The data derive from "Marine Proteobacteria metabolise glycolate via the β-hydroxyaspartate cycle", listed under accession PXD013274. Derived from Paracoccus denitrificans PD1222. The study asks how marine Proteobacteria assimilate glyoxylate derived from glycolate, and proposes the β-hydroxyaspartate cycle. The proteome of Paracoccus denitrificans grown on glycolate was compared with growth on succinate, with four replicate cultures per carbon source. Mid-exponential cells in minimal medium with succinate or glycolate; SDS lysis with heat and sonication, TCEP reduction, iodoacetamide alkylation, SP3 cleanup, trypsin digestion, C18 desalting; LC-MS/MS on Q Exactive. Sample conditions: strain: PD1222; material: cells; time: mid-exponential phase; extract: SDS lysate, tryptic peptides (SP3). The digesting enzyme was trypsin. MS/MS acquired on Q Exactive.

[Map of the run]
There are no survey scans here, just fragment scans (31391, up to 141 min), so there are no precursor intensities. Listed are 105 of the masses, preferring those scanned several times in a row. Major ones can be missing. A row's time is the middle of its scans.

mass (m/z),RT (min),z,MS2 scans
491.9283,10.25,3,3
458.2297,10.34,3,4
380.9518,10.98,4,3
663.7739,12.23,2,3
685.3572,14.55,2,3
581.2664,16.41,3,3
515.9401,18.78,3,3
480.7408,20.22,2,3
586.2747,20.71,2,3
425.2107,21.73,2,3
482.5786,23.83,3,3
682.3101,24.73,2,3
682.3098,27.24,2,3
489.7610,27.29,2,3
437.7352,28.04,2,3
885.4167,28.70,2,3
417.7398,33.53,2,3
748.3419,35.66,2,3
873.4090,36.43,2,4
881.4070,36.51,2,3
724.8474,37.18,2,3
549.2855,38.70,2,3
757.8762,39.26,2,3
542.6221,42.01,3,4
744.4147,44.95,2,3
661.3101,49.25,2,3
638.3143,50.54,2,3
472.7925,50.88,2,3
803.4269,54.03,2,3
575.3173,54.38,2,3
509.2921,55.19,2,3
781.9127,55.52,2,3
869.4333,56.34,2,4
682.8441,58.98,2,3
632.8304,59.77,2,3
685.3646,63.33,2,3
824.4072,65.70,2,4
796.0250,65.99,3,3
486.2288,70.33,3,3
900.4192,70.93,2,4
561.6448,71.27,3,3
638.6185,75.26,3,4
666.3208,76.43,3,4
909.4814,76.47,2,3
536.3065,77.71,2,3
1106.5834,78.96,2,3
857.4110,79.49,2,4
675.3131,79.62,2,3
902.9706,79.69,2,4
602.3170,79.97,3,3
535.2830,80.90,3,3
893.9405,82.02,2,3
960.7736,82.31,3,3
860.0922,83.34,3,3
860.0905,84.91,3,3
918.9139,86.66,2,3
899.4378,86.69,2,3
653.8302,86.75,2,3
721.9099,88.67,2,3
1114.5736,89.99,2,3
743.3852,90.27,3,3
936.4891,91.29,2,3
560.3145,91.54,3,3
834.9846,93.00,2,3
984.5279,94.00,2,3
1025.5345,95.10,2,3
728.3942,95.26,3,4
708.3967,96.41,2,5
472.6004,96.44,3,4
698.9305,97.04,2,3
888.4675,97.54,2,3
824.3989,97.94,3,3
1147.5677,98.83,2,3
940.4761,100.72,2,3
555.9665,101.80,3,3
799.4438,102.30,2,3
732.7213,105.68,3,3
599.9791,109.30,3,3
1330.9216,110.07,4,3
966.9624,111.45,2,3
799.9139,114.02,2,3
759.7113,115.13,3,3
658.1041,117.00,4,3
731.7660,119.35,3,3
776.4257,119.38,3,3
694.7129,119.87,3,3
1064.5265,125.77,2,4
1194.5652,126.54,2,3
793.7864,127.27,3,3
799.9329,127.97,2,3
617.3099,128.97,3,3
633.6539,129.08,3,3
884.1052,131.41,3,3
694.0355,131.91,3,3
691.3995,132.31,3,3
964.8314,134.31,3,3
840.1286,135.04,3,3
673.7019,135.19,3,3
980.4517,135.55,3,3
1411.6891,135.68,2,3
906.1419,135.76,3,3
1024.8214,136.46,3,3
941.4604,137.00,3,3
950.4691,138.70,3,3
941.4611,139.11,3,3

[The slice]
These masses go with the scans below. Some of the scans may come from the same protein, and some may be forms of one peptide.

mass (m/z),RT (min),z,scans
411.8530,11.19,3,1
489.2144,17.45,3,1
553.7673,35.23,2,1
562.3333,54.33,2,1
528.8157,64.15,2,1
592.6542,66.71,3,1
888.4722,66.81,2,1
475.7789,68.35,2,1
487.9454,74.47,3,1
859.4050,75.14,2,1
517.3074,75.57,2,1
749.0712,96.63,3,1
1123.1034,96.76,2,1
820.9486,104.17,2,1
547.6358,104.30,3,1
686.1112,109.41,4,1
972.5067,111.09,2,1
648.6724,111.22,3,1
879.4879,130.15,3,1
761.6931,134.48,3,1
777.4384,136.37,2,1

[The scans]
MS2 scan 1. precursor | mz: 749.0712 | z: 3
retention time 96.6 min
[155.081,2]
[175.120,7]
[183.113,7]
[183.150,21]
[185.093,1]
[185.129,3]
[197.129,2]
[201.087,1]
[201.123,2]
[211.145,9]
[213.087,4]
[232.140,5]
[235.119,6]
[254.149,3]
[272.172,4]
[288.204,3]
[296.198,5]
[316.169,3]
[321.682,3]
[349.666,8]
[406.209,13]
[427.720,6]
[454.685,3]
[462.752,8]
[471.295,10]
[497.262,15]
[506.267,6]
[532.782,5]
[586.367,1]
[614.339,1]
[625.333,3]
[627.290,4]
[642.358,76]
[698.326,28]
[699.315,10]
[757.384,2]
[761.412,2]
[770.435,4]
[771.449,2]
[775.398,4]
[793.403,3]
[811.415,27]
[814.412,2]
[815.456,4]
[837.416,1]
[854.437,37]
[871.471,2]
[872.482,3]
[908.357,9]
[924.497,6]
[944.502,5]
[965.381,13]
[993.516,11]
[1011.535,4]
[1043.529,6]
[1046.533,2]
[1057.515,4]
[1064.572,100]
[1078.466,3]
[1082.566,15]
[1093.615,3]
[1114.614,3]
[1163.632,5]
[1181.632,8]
Identified fragments:
175.12  y1 +R
642.36  y5
321.68  y5^2+
757.38  y6 +D
854.44  y7 +P
427.72  y7^2+
1064.57  y9 +PI
1163.63  y10 +V
235.12  b2 +HP
627.29  b5 +YTQ
698.33  b6 +A
349.67  b6^2+
811.42  b7 +L
406.21  b7^2+
924.50  b8 +L
462.75  b8^2+
1011.54  b9 +S
506.27  b9^2+
1082.57  b10 +A
1181.63  b11 +V
625.33  y5-NH3
837.42  y7-NH3
793.40  b7-H2O
993.52  b9-H2O
497.26  b9-H2O^2+
183.11  LS-H2O internal
183.15  PI-CO internal
185.09  PD-CO internal
185.13  AL internal
197.13  VP internal
201.12  LS internal
211.15  PI internal
213.09  PD internal
Call: HPYTQALLSAVPIPDPQLER [confident, 99%]
Protein: Oligopeptide/dipeptide ABC transporter, ATPase subunit (Pden_1324, A1B1N5)

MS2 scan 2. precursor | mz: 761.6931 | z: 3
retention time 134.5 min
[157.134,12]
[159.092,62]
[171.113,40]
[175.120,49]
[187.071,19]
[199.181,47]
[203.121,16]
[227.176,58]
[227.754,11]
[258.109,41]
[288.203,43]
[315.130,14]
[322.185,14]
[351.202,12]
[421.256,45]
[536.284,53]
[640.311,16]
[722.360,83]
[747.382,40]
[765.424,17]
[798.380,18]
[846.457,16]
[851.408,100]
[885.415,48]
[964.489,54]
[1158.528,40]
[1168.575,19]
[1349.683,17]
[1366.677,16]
Identified fragments:
175.12  y1 +R
322.19  y2 +F
421.26  y3 +V
536.28  y4 +D
722.36  y5 +W
851.41  y6 +E
964.49  y7 +L
1168.58  y9 +GF
1366.68  y11 +PT
187.07  b2 +AD
258.11  b3 +A
315.13  ANE internal
159.09  immonium W
Call: ADALANEMTPTGFLEWDVFR [confident, 99%]
Protein: Transcriptional regulator, IclR family (Pden_4923, A1BBT9)
Another precursor seems to contribute: ILISDVQGNAISWSSAGTMGFK [z=3] - b2 227.18, y3 351.20, y6 640.31, y8 798.38, y9 885.42, y11 1158.53

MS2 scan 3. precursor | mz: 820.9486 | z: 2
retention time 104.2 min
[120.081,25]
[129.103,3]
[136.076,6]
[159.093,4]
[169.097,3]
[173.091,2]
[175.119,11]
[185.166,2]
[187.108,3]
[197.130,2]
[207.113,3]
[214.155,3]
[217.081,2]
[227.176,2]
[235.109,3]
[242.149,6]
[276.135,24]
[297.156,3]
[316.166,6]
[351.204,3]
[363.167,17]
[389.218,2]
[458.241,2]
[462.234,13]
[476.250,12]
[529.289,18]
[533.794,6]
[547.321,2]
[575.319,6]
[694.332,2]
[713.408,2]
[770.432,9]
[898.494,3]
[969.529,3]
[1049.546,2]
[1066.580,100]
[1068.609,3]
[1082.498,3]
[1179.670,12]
Identified fragments:
175.12  y1 +R
529.29  y4 +PWA
713.41  y6 +AL
770.43  y7 +G
898.49  y8 +Q
969.53  y9 +A
1066.58  y10 +P
533.79  y10^2+
1179.67  y11 +L
187.11  b2 +VS
462.23  b4 +FQ
575.32  b5 +L
1049.55  y10-NH3
169.10  b2-H2O
316.17  b3-H2O
547.32  a5
207.11  SF-CO internal
214.16  QL-CO internal
235.11  SF internal
242.15  QL internal
276.14  FQ internal
297.16  PAQ internal
363.17  SFQ internal
389.22  FQL internal
476.25  SFQL internal
120.08  immonium F
159.09  immonium W
Call: VSFQLPAQGALPWAR [confident, 99%]
Protein: Oligopeptide/dipeptide ABC transporter, ATPase subunit (Pden_1324, A1B1N5)

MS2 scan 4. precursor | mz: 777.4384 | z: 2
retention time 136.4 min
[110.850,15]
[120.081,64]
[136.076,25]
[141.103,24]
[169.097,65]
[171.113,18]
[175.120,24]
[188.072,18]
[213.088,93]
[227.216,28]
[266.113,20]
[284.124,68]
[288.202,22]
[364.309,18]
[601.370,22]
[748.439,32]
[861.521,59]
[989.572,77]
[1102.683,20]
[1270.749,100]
Identified fragments:
175.12  y1 +R
288.20  y2 +I
601.37  y5 +LAE
748.44  y6 +F
861.52  y7 +L
989.57  y8 +Q
1102.68  y9 +L
1270.75  y11 +PA
213.09  b2 +DP
284.12  b3 +A
266.11  b3-H2O
141.10  PA-CO internal
169.10  PA internal
120.08  immonium F
Call: DPAPALQLFLAEIR [confident, 99%]
Protein: Transcriptional regulator, LysR family (Pden_4367, A1BA87)

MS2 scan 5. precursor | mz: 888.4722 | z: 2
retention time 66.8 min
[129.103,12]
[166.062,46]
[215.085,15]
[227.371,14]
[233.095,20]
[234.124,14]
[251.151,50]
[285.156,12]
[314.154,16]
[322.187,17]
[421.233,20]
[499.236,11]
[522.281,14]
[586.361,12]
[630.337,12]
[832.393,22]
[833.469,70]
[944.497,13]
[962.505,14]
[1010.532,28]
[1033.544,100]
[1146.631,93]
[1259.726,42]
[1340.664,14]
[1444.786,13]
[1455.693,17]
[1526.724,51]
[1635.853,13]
Identified fragments:
421.23  y3 +HHK
522.28  y4 +T
833.47  y7 +PLT
962.51  y8 +E
1033.54  y9 +A
1146.63  y10 +I
1259.73  y11 +I
1444.79  y13 +GQ
233.10  b2 +MT
630.34  b6
129.10  y1-H2O
944.50  y8-H2O
215.09  b2-H2O
314.15  b3-H2O
499.24  b5-H2O
285.16  VGQ internal
Call: MTVGQIIAEPLTTHHK [fairly confident, 90%]
Protein: Oligopeptide/dipeptide ABC transporter, ATPase subunit (Pden_1324, A1B1N5)
Another precursor seems to contribute: IHADNTDGYGFIANIR [z=2] - b2 251.15, b3 322.19, y12 1340.66, y13 1455.69, y14 1526.72

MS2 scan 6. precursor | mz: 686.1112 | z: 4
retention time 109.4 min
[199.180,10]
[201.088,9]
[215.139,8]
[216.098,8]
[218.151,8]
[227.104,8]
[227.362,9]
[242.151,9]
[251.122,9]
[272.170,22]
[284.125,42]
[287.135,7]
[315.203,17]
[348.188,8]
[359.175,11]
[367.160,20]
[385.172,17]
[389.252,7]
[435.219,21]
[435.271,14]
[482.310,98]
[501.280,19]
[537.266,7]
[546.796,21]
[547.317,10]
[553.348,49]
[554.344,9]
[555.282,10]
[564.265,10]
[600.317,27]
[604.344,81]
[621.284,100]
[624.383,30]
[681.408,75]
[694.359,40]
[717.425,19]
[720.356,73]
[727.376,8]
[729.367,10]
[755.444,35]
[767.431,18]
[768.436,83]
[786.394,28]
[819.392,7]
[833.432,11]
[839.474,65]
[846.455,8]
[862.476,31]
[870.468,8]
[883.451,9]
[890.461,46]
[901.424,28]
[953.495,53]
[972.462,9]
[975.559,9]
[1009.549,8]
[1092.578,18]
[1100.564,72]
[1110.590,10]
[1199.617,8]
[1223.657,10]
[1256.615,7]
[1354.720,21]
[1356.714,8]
Identified fragments:
348.19  y4
435.22  y5 +S
564.27  y6 +E
621.28  y7 +G
720.36  y8 +V
833.43  y9 +I
890.46  y10 +G
694.36  y15^2+
435.27  b4
862.48  b9
1009.55  b10 +F
1110.59  b11 +T
1354.72  b13 +LM
1092.58  b11-H2O
546.80  b11-H2O^2+
199.18  a2
284.13  PGE internal
385.17  PGET internal
Call: LLHAVGGVDFTLMPGETLGIVGESGSGK [fairly confident, 90%]
Protein: Oligopeptide/dipeptide ABC transporter, ATPase subunit (Pden_1324, A1B1N5)

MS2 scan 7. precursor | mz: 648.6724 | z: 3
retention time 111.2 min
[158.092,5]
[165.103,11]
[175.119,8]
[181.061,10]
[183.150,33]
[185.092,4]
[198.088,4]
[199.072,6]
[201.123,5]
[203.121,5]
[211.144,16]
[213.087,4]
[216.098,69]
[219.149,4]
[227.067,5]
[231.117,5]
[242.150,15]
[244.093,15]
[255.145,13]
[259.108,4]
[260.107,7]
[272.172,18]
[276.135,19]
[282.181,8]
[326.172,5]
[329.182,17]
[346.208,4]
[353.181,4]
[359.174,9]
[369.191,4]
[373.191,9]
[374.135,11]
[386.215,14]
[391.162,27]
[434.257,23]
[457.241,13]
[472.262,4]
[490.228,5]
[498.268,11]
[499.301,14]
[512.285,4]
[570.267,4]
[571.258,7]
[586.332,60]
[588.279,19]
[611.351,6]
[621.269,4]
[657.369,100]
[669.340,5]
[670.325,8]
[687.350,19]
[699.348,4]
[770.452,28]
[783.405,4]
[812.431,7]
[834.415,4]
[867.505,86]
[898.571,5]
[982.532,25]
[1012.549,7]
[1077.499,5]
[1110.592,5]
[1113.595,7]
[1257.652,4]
Identified fragments:
175.12  y1 +R
272.17  y2 +P
386.22  y3 +N
499.30  y4 +L
586.33  y5 +S
657.37  y6 +A
770.45  y7 +L
867.51  y8 +P
434.26  y8^2+
982.53  y9 +D
1110.59  y10 +Q
1257.65  y11 +F
216.10  b2 +SQ
329.18  b3 +I
457.24  b4 +Q
588.28  b5 +M
687.35  b6 +V
834.42  b7 +F
1077.50  b9 +QD
158.09  y1-NH3
255.15  y2-NH3
369.19  y3-NH3
198.09  b2-H2O
199.07  b2-NH3
570.27  b5-H2O
571.26  b5-NH3
669.34  b6-H2O
670.33  b6-NH3
183.15  PL-CO internal
185.09  DP-CO internal
201.12  SL internal
203.12  MV-CO internal
211.14  PL internal
213.09  DP internal
231.12  MV internal
242.15  QI internal
244.09  QD internal
260.11  QM internal
276.14  FQ internal
282.18  PLA internal
326.17  DPL internal
359.17  QMV internal
373.19  IQM internal
391.16  FQD internal
472.26  IQMV internal
490.23  VFQD internal
Call: SQIQMVFQDPLASLNPR [confident, 99%]
Protein: Oligopeptide/dipeptide ABC transporter, ATPase subunit (Pden_1324, A1B1N5)

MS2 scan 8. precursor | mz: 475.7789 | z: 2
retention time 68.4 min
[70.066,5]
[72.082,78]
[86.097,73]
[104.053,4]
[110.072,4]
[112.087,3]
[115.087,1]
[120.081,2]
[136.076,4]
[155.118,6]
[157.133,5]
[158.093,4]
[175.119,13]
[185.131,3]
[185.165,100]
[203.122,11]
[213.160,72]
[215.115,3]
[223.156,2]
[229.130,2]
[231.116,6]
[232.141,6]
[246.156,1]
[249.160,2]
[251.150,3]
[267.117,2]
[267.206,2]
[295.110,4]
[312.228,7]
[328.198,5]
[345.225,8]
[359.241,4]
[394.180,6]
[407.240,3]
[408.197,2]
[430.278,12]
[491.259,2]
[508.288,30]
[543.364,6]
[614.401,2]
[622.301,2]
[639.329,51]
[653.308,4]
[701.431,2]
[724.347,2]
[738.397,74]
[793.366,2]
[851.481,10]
Identified fragments:
175.12  y1 +R
232.14  y2 +G
345.23  y3 +L
508.29  y4 +Y
639.33  y5 +M
738.40  y6 +V
851.48  y7 +L
213.16  b2 +VL
312.23  b3 +V
158.09  y1-NH3
215.12  y2-NH3
328.20  y3-NH3
491.26  y4-NH3
622.30  y5-NH3
185.17  a2
203.12  VM-CO internal
231.12  VM internal
267.12  MY-CO internal
295.11  MY internal
394.18  VMY internal
408.20  MYL internal
72.08  immonium V
86.10  immonium L/I
104.05  immonium M
112.09  immonium R-NH3
136.08  immonium Y
Call: VLVMYLGR [confident, 99%]
Protein: Oligopeptide/dipeptide ABC transporter, ATPase subunit (Pden_1324, A1B1N5)
Another precursor seems to contribute: HLGVMDASAIALAR [z=3] - y2 246.16, b2 251.15, y3 359.24, b4 407.24, y4 430.28, y5 543.36, y6 614.40, b6 653.31, y7 701.43, b7 724.35

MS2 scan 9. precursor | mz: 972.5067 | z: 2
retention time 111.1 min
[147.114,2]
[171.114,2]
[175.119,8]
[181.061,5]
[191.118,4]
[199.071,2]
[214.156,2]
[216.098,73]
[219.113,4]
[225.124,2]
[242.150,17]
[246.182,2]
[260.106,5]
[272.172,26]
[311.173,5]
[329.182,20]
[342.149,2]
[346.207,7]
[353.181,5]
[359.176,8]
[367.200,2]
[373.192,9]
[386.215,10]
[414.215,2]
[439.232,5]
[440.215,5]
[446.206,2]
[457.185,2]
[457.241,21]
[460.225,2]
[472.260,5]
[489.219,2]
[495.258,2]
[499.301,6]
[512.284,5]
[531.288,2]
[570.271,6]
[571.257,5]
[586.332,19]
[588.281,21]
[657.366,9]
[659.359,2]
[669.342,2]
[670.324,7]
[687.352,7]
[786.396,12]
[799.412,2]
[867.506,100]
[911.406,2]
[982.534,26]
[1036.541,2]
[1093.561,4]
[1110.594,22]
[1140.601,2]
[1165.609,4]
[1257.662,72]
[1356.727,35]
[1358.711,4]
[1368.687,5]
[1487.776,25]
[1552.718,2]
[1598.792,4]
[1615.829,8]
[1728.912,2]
The same neutral mass as scan 7, in a different charge state and at about the same time. Shared peaks include that scan's y3, y4, y5, y6, y8, y9, y10 and y11.
Identified fragments:
175.12  y1 +R
272.17  y2 +P
386.22  y3 +N
499.30  y4 +L
586.33  y5 +S
657.37  y6 +A
867.51  y8 +PL
982.53  y9 +D
1110.59  y10 +Q
1257.66  y11 +F
1356.73  y12 +V
1487.78  y13 +M
1615.83  y14 +Q
1728.91  y15 +I
216.10  b2 +SQ
329.18  b3 +I
457.24  b4 +Q
588.28  b5 +M
687.35  b6 +V
1093.56  y10-NH3
1598.79  y14-NH3
799.41  y14-H2O^2+
199.07  b2-NH3
311.17  b3-H2O
439.23  b4-H2O
440.22  b4-NH3
570.27  b5-H2O
571.26  b5-NH3
669.34  b6-H2O
670.32  b6-NH3
659.36  a6
214.16  QI-CO internal
242.15  QI internal
260.11  QM internal
359.18  QMV internal
373.19  IQM internal
472.26  IQMV internal
Call: SQIQMVFQDPLASLNPR [confident, 99%]
Protein: Oligopeptide/dipeptide ABC transporter, ATPase subunit (Pden_1324, A1B1N5)

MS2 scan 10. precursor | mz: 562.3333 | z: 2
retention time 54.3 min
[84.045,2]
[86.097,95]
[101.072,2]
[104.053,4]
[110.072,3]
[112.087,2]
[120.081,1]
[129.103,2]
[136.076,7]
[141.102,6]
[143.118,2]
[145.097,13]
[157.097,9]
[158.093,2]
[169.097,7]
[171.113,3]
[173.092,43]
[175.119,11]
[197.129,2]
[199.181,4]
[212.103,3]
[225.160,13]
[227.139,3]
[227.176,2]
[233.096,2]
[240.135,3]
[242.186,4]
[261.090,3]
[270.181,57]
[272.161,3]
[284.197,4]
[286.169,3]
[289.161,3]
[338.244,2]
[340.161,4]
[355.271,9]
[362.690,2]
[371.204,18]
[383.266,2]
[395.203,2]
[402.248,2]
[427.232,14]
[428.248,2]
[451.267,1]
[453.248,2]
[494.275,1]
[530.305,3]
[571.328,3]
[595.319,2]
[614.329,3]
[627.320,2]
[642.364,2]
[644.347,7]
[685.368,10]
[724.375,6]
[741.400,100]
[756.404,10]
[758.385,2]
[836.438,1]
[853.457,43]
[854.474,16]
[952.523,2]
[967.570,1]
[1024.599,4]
Identified fragments:
175.12  y1 +R
289.16  y2 +N
402.25  y3 +I
530.31  y4 +Q
644.35  y5 +N
741.40  y6 +P
371.20  y6^2+
967.57  y8 +LL
1024.60  y9 +G
157.10  b2 +VG
270.18  b3 +L
383.27  b4 +L
158.09  y1-NH3
627.32  y5-NH3
724.38  y6-NH3
362.69  y6-NH3^2+
129.10  a2
242.19  a3
355.27  a4
143.12  GL-CO internal
171.11  GL internal
199.18  LL-CO internal
212.10  PN internal
227.18  LL internal
284.20  GLL internal
340.16  PNQ internal
453.25  LPNQ internal
84.05  immonium Q-NH3
86.10  immonium L/I
101.07  immonium Q
112.09  immonium R-NH3
Call: VGLLPNQINR [confident, 99%]
Protein: Oligopeptide/dipeptide ABC transporter, ATPase subunit (Pden_1324, A1B1N5)
Another precursor seems to contribute: TAVPAAYYIR [z=2] - b2 173.09, b3 272.16, y3 451.27, y4 614.33, y5 685.37, y6 756.40, y7 853.46, y8 952.52

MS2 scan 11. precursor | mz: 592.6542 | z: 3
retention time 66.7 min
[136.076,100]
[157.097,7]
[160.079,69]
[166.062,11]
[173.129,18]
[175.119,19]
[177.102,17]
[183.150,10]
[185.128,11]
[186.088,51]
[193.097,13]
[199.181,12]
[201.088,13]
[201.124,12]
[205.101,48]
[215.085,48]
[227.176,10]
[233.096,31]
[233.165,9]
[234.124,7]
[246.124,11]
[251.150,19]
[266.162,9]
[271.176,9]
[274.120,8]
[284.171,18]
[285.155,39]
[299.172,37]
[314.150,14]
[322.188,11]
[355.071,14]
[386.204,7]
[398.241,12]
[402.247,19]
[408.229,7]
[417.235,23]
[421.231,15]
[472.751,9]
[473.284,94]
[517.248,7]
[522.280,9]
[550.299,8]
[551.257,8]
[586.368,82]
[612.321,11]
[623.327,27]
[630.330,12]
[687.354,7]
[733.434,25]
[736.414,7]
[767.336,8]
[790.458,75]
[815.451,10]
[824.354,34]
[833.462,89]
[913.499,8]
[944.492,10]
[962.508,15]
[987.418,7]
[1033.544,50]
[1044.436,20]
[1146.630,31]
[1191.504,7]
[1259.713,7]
The same neutral mass as scan 5, in a different charge state and at about the same time. Recurring here: scan 5's b6, y3, y4, y7, y8, y9, y10 and y11.
Identified fragments:
284.17  y2 +HK
421.23  y3 +H
522.28  y4 +T
623.33  y5 +T
736.41  y6 +L
833.46  y7 +P
417.24  y7^2+
962.51  y8 +E
1033.54  y9 +A
1146.63  y10 +I
1259.71  y11 +I
233.10  b2 +MT
517.25  b5 +VGQ
630.33  b6 +I
266.16  y2-H2O
815.45  y7-H2O
408.23  y7-H2O^2+
944.49  y8-H2O
472.75  y8-H2O^2+
215.09  b2-H2O
314.15  b3-H2O
612.32  b6-H2O
205.10  a2
285.16  VGQ internal
299.17  GQI internal
386.20  TVGQ internal
398.24  VGQI internal
550.30  PLTTH internal
687.35  PLTTHH internal
Call: MTVGQIIAEPLTTHHK [confident, 99%]
Protein: Oligopeptide/dipeptide ABC transporter, ATPase subunit (Pden_1324, A1B1N5)
Another precursor seems to contribute: IHADNTDGYGFIANIR [z=3] - y1 175.12, b2 251.15, b3 322.19, y3 402.25, y4 473.28, b5 551.26, y5 586.37, y6 733.43, b7 767.34, y7 790.46, b8 824.35, b9 987.42, b10 1044.44, b11 1191.50

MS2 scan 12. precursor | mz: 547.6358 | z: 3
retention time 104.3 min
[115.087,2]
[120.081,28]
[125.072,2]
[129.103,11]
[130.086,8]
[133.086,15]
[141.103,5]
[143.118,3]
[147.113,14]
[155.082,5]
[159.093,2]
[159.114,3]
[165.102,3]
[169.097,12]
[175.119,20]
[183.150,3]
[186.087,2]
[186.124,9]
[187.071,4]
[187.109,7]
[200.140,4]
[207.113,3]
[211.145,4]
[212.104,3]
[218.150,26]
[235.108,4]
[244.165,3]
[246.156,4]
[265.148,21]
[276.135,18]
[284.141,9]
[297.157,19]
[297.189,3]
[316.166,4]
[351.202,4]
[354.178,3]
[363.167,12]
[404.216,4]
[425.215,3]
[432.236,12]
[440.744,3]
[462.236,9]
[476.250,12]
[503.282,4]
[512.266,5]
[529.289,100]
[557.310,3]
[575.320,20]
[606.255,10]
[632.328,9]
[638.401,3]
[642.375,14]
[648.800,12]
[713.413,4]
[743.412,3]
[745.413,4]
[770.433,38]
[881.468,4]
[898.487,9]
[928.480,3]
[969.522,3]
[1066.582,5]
Same neutral mass as scan 3, at another charge and at about the same time. Shared peaks include that scan's b5, y1, y4, y6, y7, y8, y9 and y10.
Identified fragments:
175.12  y1 +R
246.16  y2 +A
432.24  y3 +W
529.29  y4 +P
265.15  y4^2+
642.38  y5 +L
713.41  y6 +A
770.43  y7 +G
898.49  y8 +Q
969.52  y9 +A
1066.58  y10 +P
187.11  b2 +VS
462.24  b4 +FQ
575.32  b5 +L
743.41  b7 +PA
928.48  b9 +QG
512.27  y4-NH3
881.47  y8-NH3
169.10  b2-H2O
316.17  b3-H2O
557.31  b5-H2O
159.11  a2
183.15  LP-CO internal
186.09  QG internal
207.11  SF-CO internal
211.15  LP internal
235.11  SF internal
276.14  FQ internal
284.14  PW internal
297.16  PAQ internal
354.18  PAQG internal
363.17  SFQ internal
425.22  PAQGA internal
476.25  SFQL internal
120.08  immonium F
159.09  immonium W
Call: VSFQLPAQGALPWAR [confident, 99%]
Protein: Oligopeptide/dipeptide ABC transporter, ATPase subunit (Pden_1324, A1B1N5)

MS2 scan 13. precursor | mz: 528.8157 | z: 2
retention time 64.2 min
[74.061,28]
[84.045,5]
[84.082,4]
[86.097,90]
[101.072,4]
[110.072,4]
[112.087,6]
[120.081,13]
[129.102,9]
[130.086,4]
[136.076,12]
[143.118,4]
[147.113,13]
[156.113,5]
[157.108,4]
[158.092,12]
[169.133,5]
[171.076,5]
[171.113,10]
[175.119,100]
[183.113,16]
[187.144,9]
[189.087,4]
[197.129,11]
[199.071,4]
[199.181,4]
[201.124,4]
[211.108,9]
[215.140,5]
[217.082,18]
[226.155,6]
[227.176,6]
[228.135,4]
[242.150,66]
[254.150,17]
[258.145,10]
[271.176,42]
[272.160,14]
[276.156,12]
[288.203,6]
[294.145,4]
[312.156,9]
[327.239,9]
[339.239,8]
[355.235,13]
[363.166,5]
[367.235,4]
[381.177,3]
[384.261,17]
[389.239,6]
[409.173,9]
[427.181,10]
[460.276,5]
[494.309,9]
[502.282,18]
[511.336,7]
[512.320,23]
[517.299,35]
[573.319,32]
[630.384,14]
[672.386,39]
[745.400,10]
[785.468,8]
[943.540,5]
Identified fragments:
175.12  y1 +R
502.28  y4 +PVM
573.32  y5 +A
672.39  y6 +V
785.47  y7 +L
943.54  y9 +GT
171.11  b2 +LG
272.16  b3 +T
157.11  y1-H2O
158.09  y1-NH3
254.15  b3-H2O
367.24  b4-H2O
143.12  a2
74.06  immonium T
86.10  immonium L/I
112.09  immonium R-NH3
Call: LGTLVAPVMR [confident, 99%]
Protein: Transcriptional regulator, IclR family (Pden_4923, A1BBT9)

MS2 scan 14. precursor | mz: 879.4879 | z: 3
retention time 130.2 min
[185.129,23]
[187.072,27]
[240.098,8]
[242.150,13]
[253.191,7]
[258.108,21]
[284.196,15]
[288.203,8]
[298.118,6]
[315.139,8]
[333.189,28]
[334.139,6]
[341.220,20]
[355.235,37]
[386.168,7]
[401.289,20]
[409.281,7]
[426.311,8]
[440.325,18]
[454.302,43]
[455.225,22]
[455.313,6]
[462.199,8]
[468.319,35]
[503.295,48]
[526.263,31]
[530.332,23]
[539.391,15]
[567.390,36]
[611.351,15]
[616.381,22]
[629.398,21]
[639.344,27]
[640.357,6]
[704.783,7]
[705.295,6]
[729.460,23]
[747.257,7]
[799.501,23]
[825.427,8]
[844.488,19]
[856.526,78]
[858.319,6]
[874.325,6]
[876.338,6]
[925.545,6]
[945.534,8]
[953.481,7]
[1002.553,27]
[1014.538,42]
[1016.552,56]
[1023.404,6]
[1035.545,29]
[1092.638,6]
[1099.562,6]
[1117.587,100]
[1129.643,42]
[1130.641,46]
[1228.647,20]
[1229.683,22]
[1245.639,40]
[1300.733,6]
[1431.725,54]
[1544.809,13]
Identified fragments:
333.19  y3 +SAR
503.30  y5 +GL
616.38  y6 +I
729.46  y7 +L
844.49  y8 +D
945.53  y9 +T
1002.55  y10 +G
1117.59  y11 +D
1245.64  y12 +Q
1431.73  y13 +W
1544.81  y14 +I
1035.55  y20^2+
185.13  b2 +AL
355.24  b4 +IG
468.32  b5 +L
567.39  b6 +V
1092.64  b12
1099.56  y11-H2O
440.33  a5
539.39  a6
284.20  LIG internal
455.23  PATGQ internal
526.26  PATGQA internal
Call: ALIGLVPATGQAIWQDGTDLIGLSAR [confident, 98%]
Protein: Oligopeptide/dipeptide ABC transporter, ATPase subunit (Pden_1324, A1B1N5)
Another precursor seems to contribute: QEC[+57.0215]ETDLFGEQAVLC[+57.0215]GGLVELIR [z=3] - b2 258.11, y2 288.20, y3 401.29, y4 530.33, y5 629.40, y7 799.50, y8 856.53, b7 876.34, y9 1016.55, b8 1023.40, y10 1129.64

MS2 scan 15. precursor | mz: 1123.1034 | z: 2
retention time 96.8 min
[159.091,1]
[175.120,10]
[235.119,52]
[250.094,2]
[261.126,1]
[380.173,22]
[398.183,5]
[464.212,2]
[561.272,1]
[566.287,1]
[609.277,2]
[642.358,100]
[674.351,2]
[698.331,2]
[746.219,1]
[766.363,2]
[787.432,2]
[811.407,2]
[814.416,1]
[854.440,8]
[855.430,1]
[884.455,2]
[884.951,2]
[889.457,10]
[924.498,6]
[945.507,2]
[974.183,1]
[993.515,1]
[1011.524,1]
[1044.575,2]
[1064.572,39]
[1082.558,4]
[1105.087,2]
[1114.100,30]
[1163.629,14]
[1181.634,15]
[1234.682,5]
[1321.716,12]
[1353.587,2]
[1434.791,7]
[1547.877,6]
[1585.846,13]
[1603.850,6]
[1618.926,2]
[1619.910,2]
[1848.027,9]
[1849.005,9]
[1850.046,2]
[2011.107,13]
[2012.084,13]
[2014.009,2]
The same neutral mass as scan 1, in a different charge state and at about the same time. Shared peaks include that scan's b8, b9, b10, b11, y1, y5, y7 and y9.
Identified fragments:
175.12  y1 +R
642.36  y5
854.44  y7 +PD
1064.57  y9 +PI
1234.68  y11 +AV
1321.72  y12 +S
1434.79  y13 +L
1547.88  y14 +L
1618.93  y15 +A
1848.03  y17 +TQ
2011.11  y18 +Y
235.12  b2 +HP
398.18  b3 +Y
698.33  b6 +TQA
811.41  b7 +L
924.50  b8 +L
1011.52  b9 +S
1082.56  b10 +A
1181.63  b11 +V
1603.85  b15
380.17  b3-H2O
609.28  b5-H2O
993.52  b9-H2O
1585.85  b15-H2O
1114.10  precursor-H2O^2+
261.13  PY internal
464.21  YTQA internal
561.27  PYTQA internal
674.35  PYTQAL internal
Call: HPYTQALLSAVPIPDPQLER [confident, 99%]
Protein: Oligopeptide/dipeptide ABC transporter, ATPase subunit (Pden_1324, A1B1N5)

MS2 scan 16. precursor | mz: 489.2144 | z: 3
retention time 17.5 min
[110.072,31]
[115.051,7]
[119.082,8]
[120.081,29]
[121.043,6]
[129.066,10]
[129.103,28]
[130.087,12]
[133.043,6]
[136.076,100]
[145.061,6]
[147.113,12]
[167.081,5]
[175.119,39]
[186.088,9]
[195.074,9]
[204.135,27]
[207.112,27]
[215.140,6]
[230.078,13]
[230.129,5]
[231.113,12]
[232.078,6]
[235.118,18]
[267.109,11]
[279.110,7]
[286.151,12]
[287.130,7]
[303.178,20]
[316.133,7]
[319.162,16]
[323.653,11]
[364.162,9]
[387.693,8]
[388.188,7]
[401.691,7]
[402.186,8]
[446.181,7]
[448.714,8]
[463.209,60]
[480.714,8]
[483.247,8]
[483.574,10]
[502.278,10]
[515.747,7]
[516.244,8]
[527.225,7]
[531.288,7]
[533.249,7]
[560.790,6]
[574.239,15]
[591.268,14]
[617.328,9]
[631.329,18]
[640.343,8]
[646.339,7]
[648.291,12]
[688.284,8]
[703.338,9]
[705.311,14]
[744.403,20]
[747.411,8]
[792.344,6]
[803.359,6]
Identified fragments:
175.12  y1 +R
303.18  y2 +Q
463.21  y3 +C[+57.0215]
591.27  y4 +Q
648.29  y5 +G
705.31  y6 +G
792.34  y7 +S
527.23  b4
286.15  y2-NH3
446.18  y3-NH3
574.24  y4-NH3
316.13  y5-NH3^2+
688.28  y6-NH3
115.05  GG internal
145.06  SG internal
186.09  GQ internal
235.12  PH internal
267.11  HE internal
364.16  PHE internal
110.07  immonium H
120.08  immonium F
133.04  immonium C(cam)
136.08  immonium Y
Call: YPHEFSGGQC[+57.0215]QR [confident, 99%]
Protein: Oligopeptide/dipeptide ABC transporter, ATPase subunit (Pden_1324, A1B1N5)

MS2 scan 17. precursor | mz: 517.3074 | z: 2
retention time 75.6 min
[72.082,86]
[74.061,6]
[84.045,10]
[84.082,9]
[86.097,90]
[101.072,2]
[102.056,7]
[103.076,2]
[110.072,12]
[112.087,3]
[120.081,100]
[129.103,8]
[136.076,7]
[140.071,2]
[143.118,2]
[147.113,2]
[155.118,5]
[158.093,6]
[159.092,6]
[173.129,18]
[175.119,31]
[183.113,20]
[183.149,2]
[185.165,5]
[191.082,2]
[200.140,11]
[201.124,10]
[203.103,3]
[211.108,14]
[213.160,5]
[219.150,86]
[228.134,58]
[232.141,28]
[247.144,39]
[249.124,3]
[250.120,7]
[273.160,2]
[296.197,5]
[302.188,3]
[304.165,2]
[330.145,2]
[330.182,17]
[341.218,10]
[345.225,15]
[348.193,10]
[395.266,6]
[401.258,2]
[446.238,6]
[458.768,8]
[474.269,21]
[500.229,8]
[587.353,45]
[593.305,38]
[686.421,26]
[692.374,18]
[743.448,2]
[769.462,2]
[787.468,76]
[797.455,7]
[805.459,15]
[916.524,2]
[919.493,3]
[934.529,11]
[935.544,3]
Identified fragments:
175.12  y1 +R
345.23  y3 +AV
474.27  y4 +E
587.35  y5 +L
686.42  y6 +V
787.47  y7 +T
934.53  y8 +F
247.14  b2 +VF
348.19  b3 +T
158.09  y1-NH3
769.46  y7-H2O
916.52  y8-H2O
458.77  y8-H2O^2+
330.18  b3-H2O
219.15  a2
173.13  TV-CO internal
183.11  TV-H2O internal
185.17  VL-CO internal
201.12  TV internal
213.16  VL internal
249.12  FT internal
72.08  immonium V
74.06  immonium T
84.05  immonium E-H2O
86.10  immonium L/I
102.06  immonium E
112.09  immonium R-NH3
120.08  immonium F
Call: VFTVLEAVR [confident, 99%]
Protein: Transcriptional regulator, IclR family (Pden_4923, A1BBT9)
Another precursor seems to contribute: LNLVFVDGR [z=2] - b2 228.13, y2 232.14, b3 341.22, y4 446.24, y5 593.31, y6 692.37, y7 805.46

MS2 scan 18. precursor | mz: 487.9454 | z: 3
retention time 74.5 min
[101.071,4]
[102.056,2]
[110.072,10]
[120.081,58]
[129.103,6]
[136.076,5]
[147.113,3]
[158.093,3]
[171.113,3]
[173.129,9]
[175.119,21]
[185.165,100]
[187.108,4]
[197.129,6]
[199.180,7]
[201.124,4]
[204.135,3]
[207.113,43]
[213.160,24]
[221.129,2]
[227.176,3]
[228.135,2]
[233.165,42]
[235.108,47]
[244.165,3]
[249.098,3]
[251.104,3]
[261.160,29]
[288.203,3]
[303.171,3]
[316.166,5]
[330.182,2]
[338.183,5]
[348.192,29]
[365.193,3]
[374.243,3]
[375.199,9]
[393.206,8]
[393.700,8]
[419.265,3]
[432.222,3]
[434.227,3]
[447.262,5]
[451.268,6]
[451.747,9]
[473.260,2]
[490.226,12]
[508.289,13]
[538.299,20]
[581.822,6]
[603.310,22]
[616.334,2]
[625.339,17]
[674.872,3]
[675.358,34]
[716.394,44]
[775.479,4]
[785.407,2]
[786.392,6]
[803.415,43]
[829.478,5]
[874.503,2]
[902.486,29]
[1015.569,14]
Identified fragments:
175.12  y1 +R
288.20  y2 +L
451.27  y3 +Y
538.30  y4 +S
675.36  y5 +H
338.18  y5^2+
803.42  y6 +Q
902.49  y7 +V
451.75  y7^2+
1015.57  y8 +L
508.29  y8^2+
581.82  y9^2+ +F
625.34  y10^2+ +S
674.87  y11^2+ +V
213.16  b2 +LV
447.26  b4 +SF
158.09  y1-NH3
785.41  y6-H2O
786.39  y6-NH3
393.21  y6-H2O^2+
393.70  y6-NH3^2+
616.33  y10-H2O^2+
185.17  a2
419.27  a4
187.11  VS internal
207.11  SF-CO internal
228.14  VQ internal
235.11  SF internal
251.10  SY internal
330.18  SFL-H2O internal
348.19  SFL internal
365.19  VQH internal
101.07  immonium Q
110.07  immonium H
120.08  immonium F
136.08  immonium Y
Call: LVSFLVQHSYLR [confident, 99%]
Protein: Transcriptional regulator, IclR family (Pden_4923, A1BBT9)
Another precursor seems to contribute: FLLLDAER [z=2] - b2 261.16, b3 374.24, y3 375.20, y4 490.23, y5 603.31, y6 716.39, y7 829.48

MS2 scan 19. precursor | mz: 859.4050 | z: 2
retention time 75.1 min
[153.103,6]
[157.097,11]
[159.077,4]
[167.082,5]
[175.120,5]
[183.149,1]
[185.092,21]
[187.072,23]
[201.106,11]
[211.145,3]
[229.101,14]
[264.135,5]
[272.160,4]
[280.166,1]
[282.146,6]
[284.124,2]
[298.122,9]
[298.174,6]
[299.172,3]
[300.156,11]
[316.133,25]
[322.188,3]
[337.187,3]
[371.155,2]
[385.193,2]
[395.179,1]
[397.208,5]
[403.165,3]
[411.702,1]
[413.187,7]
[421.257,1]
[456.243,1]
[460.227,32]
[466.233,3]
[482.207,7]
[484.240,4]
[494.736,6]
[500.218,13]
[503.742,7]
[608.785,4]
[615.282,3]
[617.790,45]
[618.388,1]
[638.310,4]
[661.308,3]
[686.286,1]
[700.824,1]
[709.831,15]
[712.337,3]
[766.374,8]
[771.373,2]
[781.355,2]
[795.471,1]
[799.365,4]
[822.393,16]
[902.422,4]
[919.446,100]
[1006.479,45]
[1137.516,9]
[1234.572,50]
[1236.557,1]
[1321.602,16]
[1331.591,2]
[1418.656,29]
Identified fragments:
175.12  y1 +R
322.19  y2 +F
421.26  y3 +V
638.31  y5 +GC[+57.0215]
822.39  y7 +PS
919.45  y8 +P
460.23  y8^2+
1006.48  y9 +S
503.74  y9^2+
1234.57  y11 +PM
617.79  y11^2+
1321.60  y12 +S
661.31  y12^2+
1418.66  y13 +P
709.83  y13^2+
766.37  y14^2+ +L
187.07  b2 +GE
300.16  b3 +L
397.21  b4 +P
484.24  b5 +S
712.34  b7 +PM
799.37  b8 +S
1137.52  b12
902.42  y8-NH3
494.74  y9-H2O^2+
608.79  y11-H2O^2+
700.82  y13-H2O^2+
282.15  b3-H2O
466.23  b5-H2O
781.36  b8-H2O
159.08  a2
272.16  a3
456.24  a5
771.37  a8
157.10  PS-CO internal
167.08  PS-H2O internal
183.15  LP-CO internal
185.09  PS internal
201.11  PM-CO internal
211.15  LP internal
229.10  PM internal
280.17  LPS-H2O internal
298.12  SPM-H2O internal
298.17  LPS internal
316.13  SPM internal
403.17  SPMS internal
413.19  PSPM internal
500.22  PSPMS internal
Call: GELPSPMSPPSGC[+57.0215]VFR [confident, 99%]
Protein: Oligopeptide/dipeptide ABC transporter, ATPase subunit (Pden_1324, A1B1N5)

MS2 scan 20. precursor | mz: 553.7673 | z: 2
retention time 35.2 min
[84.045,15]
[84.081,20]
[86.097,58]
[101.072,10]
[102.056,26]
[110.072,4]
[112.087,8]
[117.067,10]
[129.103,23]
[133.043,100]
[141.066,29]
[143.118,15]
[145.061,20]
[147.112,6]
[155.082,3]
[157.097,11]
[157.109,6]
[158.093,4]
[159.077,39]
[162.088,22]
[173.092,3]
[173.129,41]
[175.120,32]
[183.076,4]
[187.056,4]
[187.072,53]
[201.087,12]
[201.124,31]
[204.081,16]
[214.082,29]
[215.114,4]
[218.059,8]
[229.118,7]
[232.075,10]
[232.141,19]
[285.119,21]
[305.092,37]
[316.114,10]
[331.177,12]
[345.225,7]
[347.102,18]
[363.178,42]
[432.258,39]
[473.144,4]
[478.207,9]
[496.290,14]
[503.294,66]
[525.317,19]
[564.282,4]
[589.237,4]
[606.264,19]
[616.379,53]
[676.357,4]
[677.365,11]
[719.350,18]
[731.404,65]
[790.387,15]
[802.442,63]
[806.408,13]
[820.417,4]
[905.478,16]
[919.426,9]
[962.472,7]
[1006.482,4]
Identified fragments:
175.12  y1 +R
232.14  y2 +G
345.23  y3 +I
432.26  y4 +S
503.29  y5 +A
616.38  y6 +L
731.40  y7 +D
802.44  y8 +A
962.47  y9 +C[+57.0215]
145.06  b2 +SG
305.09  b3 +C[+57.0215]
157.11  y1-H2O
158.09  y1-NH3
215.11  y2-NH3
473.14  b5-H2O
117.07  a2
347.10  C[+57.0215]AD internal
86.10  immonium L/I
112.09  immonium R-NH3
133.04  immonium C(cam)
Call: SGC[+57.0215]ADLASIGR [confident, 99%]
Protein: Transcriptional regulator, IclR family (Pden_4923, A1BBT9)

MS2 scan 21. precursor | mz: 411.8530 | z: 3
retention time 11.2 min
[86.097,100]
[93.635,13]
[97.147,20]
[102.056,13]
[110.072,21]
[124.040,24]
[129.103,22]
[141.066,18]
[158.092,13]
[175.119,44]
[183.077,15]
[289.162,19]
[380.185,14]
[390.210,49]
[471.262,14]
Identified fragments: no ion series assigned
Call: unassigned

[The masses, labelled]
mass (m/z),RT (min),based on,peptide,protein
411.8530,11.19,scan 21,no label,-
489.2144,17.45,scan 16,YPHEFSGGQC[+57.0215]QR,"Oligopeptide/dipeptide ABC transporter, ATPase subunit (A1B1N5)"
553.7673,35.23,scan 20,SGC[+57.0215]ADLASIGR,"Transcriptional regulator, IclR family (A1BBT9)"
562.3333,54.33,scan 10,VGLLPNQINR,"Oligopeptide/dipeptide ABC transporter, ATPase subunit (A1B1N5)"
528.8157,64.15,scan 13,LGTLVAPVMR,"Transcriptional regulator, IclR family (A1BBT9)"
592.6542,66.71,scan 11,MTVGQIIAEPLTTHHK,"Oligopeptide/dipeptide ABC transporter, ATPase subunit (A1B1N5)"
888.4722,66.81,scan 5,MTVGQIIAEPLTTHHK,"Oligopeptide/dipeptide ABC transporter, ATPase subunit (A1B1N5)"
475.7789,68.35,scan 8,VLVMYLGR,"Oligopeptide/dipeptide ABC transporter, ATPase subunit (A1B1N5)"
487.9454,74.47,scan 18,LVSFLVQHSYLR,"Transcriptional regulator, IclR family (A1BBT9)"
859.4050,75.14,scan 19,GELPSPMSPPSGC[+57.0215]VFR,"Oligopeptide/dipeptide ABC transporter, ATPase subunit (A1B1N5)"
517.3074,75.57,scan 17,VFTVLEAVR,"Transcriptional regulator, IclR family (A1BBT9)"
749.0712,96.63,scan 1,HPYTQALLSAVPIPDPQLER,"Oligopeptide/dipeptide ABC transporter, ATPase subunit (A1B1N5)"
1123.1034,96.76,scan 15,HPYTQALLSAVPIPDPQLER,"Oligopeptide/dipeptide ABC transporter, ATPase subunit (A1B1N5)"
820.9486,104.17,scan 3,VSFQLPAQGALPWAR,"Oligopeptide/dipeptide ABC transporter, ATPase subunit (A1B1N5)"
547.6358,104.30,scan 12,VSFQLPAQGALPWAR,"Oligopeptide/dipeptide ABC transporter, ATPase subunit (A1B1N5)"
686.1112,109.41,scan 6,LLHAVGGVDFTLMPGETLGIVGESGSGK,"Oligopeptide/dipeptide ABC transporter, ATPase subunit (A1B1N5)"
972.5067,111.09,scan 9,SQIQMVFQDPLASLNPR,"Oligopeptide/dipeptide ABC transporter, ATPase subunit (A1B1N5)"
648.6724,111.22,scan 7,SQIQMVFQDPLASLNPR,"Oligopeptide/dipeptide ABC transporter, ATPase subunit (A1B1N5)"
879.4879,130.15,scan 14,ALIGLVPATGQAIWQDGTDLIGLSAR,"Oligopeptide/dipeptide ABC transporter, ATPase subunit (A1B1N5)"
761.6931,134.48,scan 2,ADALANEMTPTGFLEWDVFR,"Transcriptional regulator, IclR family (A1BBT9)"
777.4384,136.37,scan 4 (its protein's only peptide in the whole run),DPAPALQLFLAEIR,"Transcriptional regulator, LysR family (A1BA87) (rests on one peptide)"

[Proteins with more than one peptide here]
- Scans 1, 3, 5, 6, 7, 8, 9, 10, 11, 12, 14, 15, 16 and 19: 10 peptides of Oligopeptide/dipeptide ABC transporter, ATPase subunit (Pden_1324, A1B1N5). These scans cover residues 14-28, 31-58, 64-89, 96-128, 146-167, 230-237, 253-272 and 281-296 of its 337 residues.
- Scans 2, 13, 17, 18 and 20: 5 peptides of Transcriptional regulator, IclR family (Pden_4923, A1BBT9). These scans cover residues 21-40, 52-63, 169-188 and 242-251 of its 266 residues.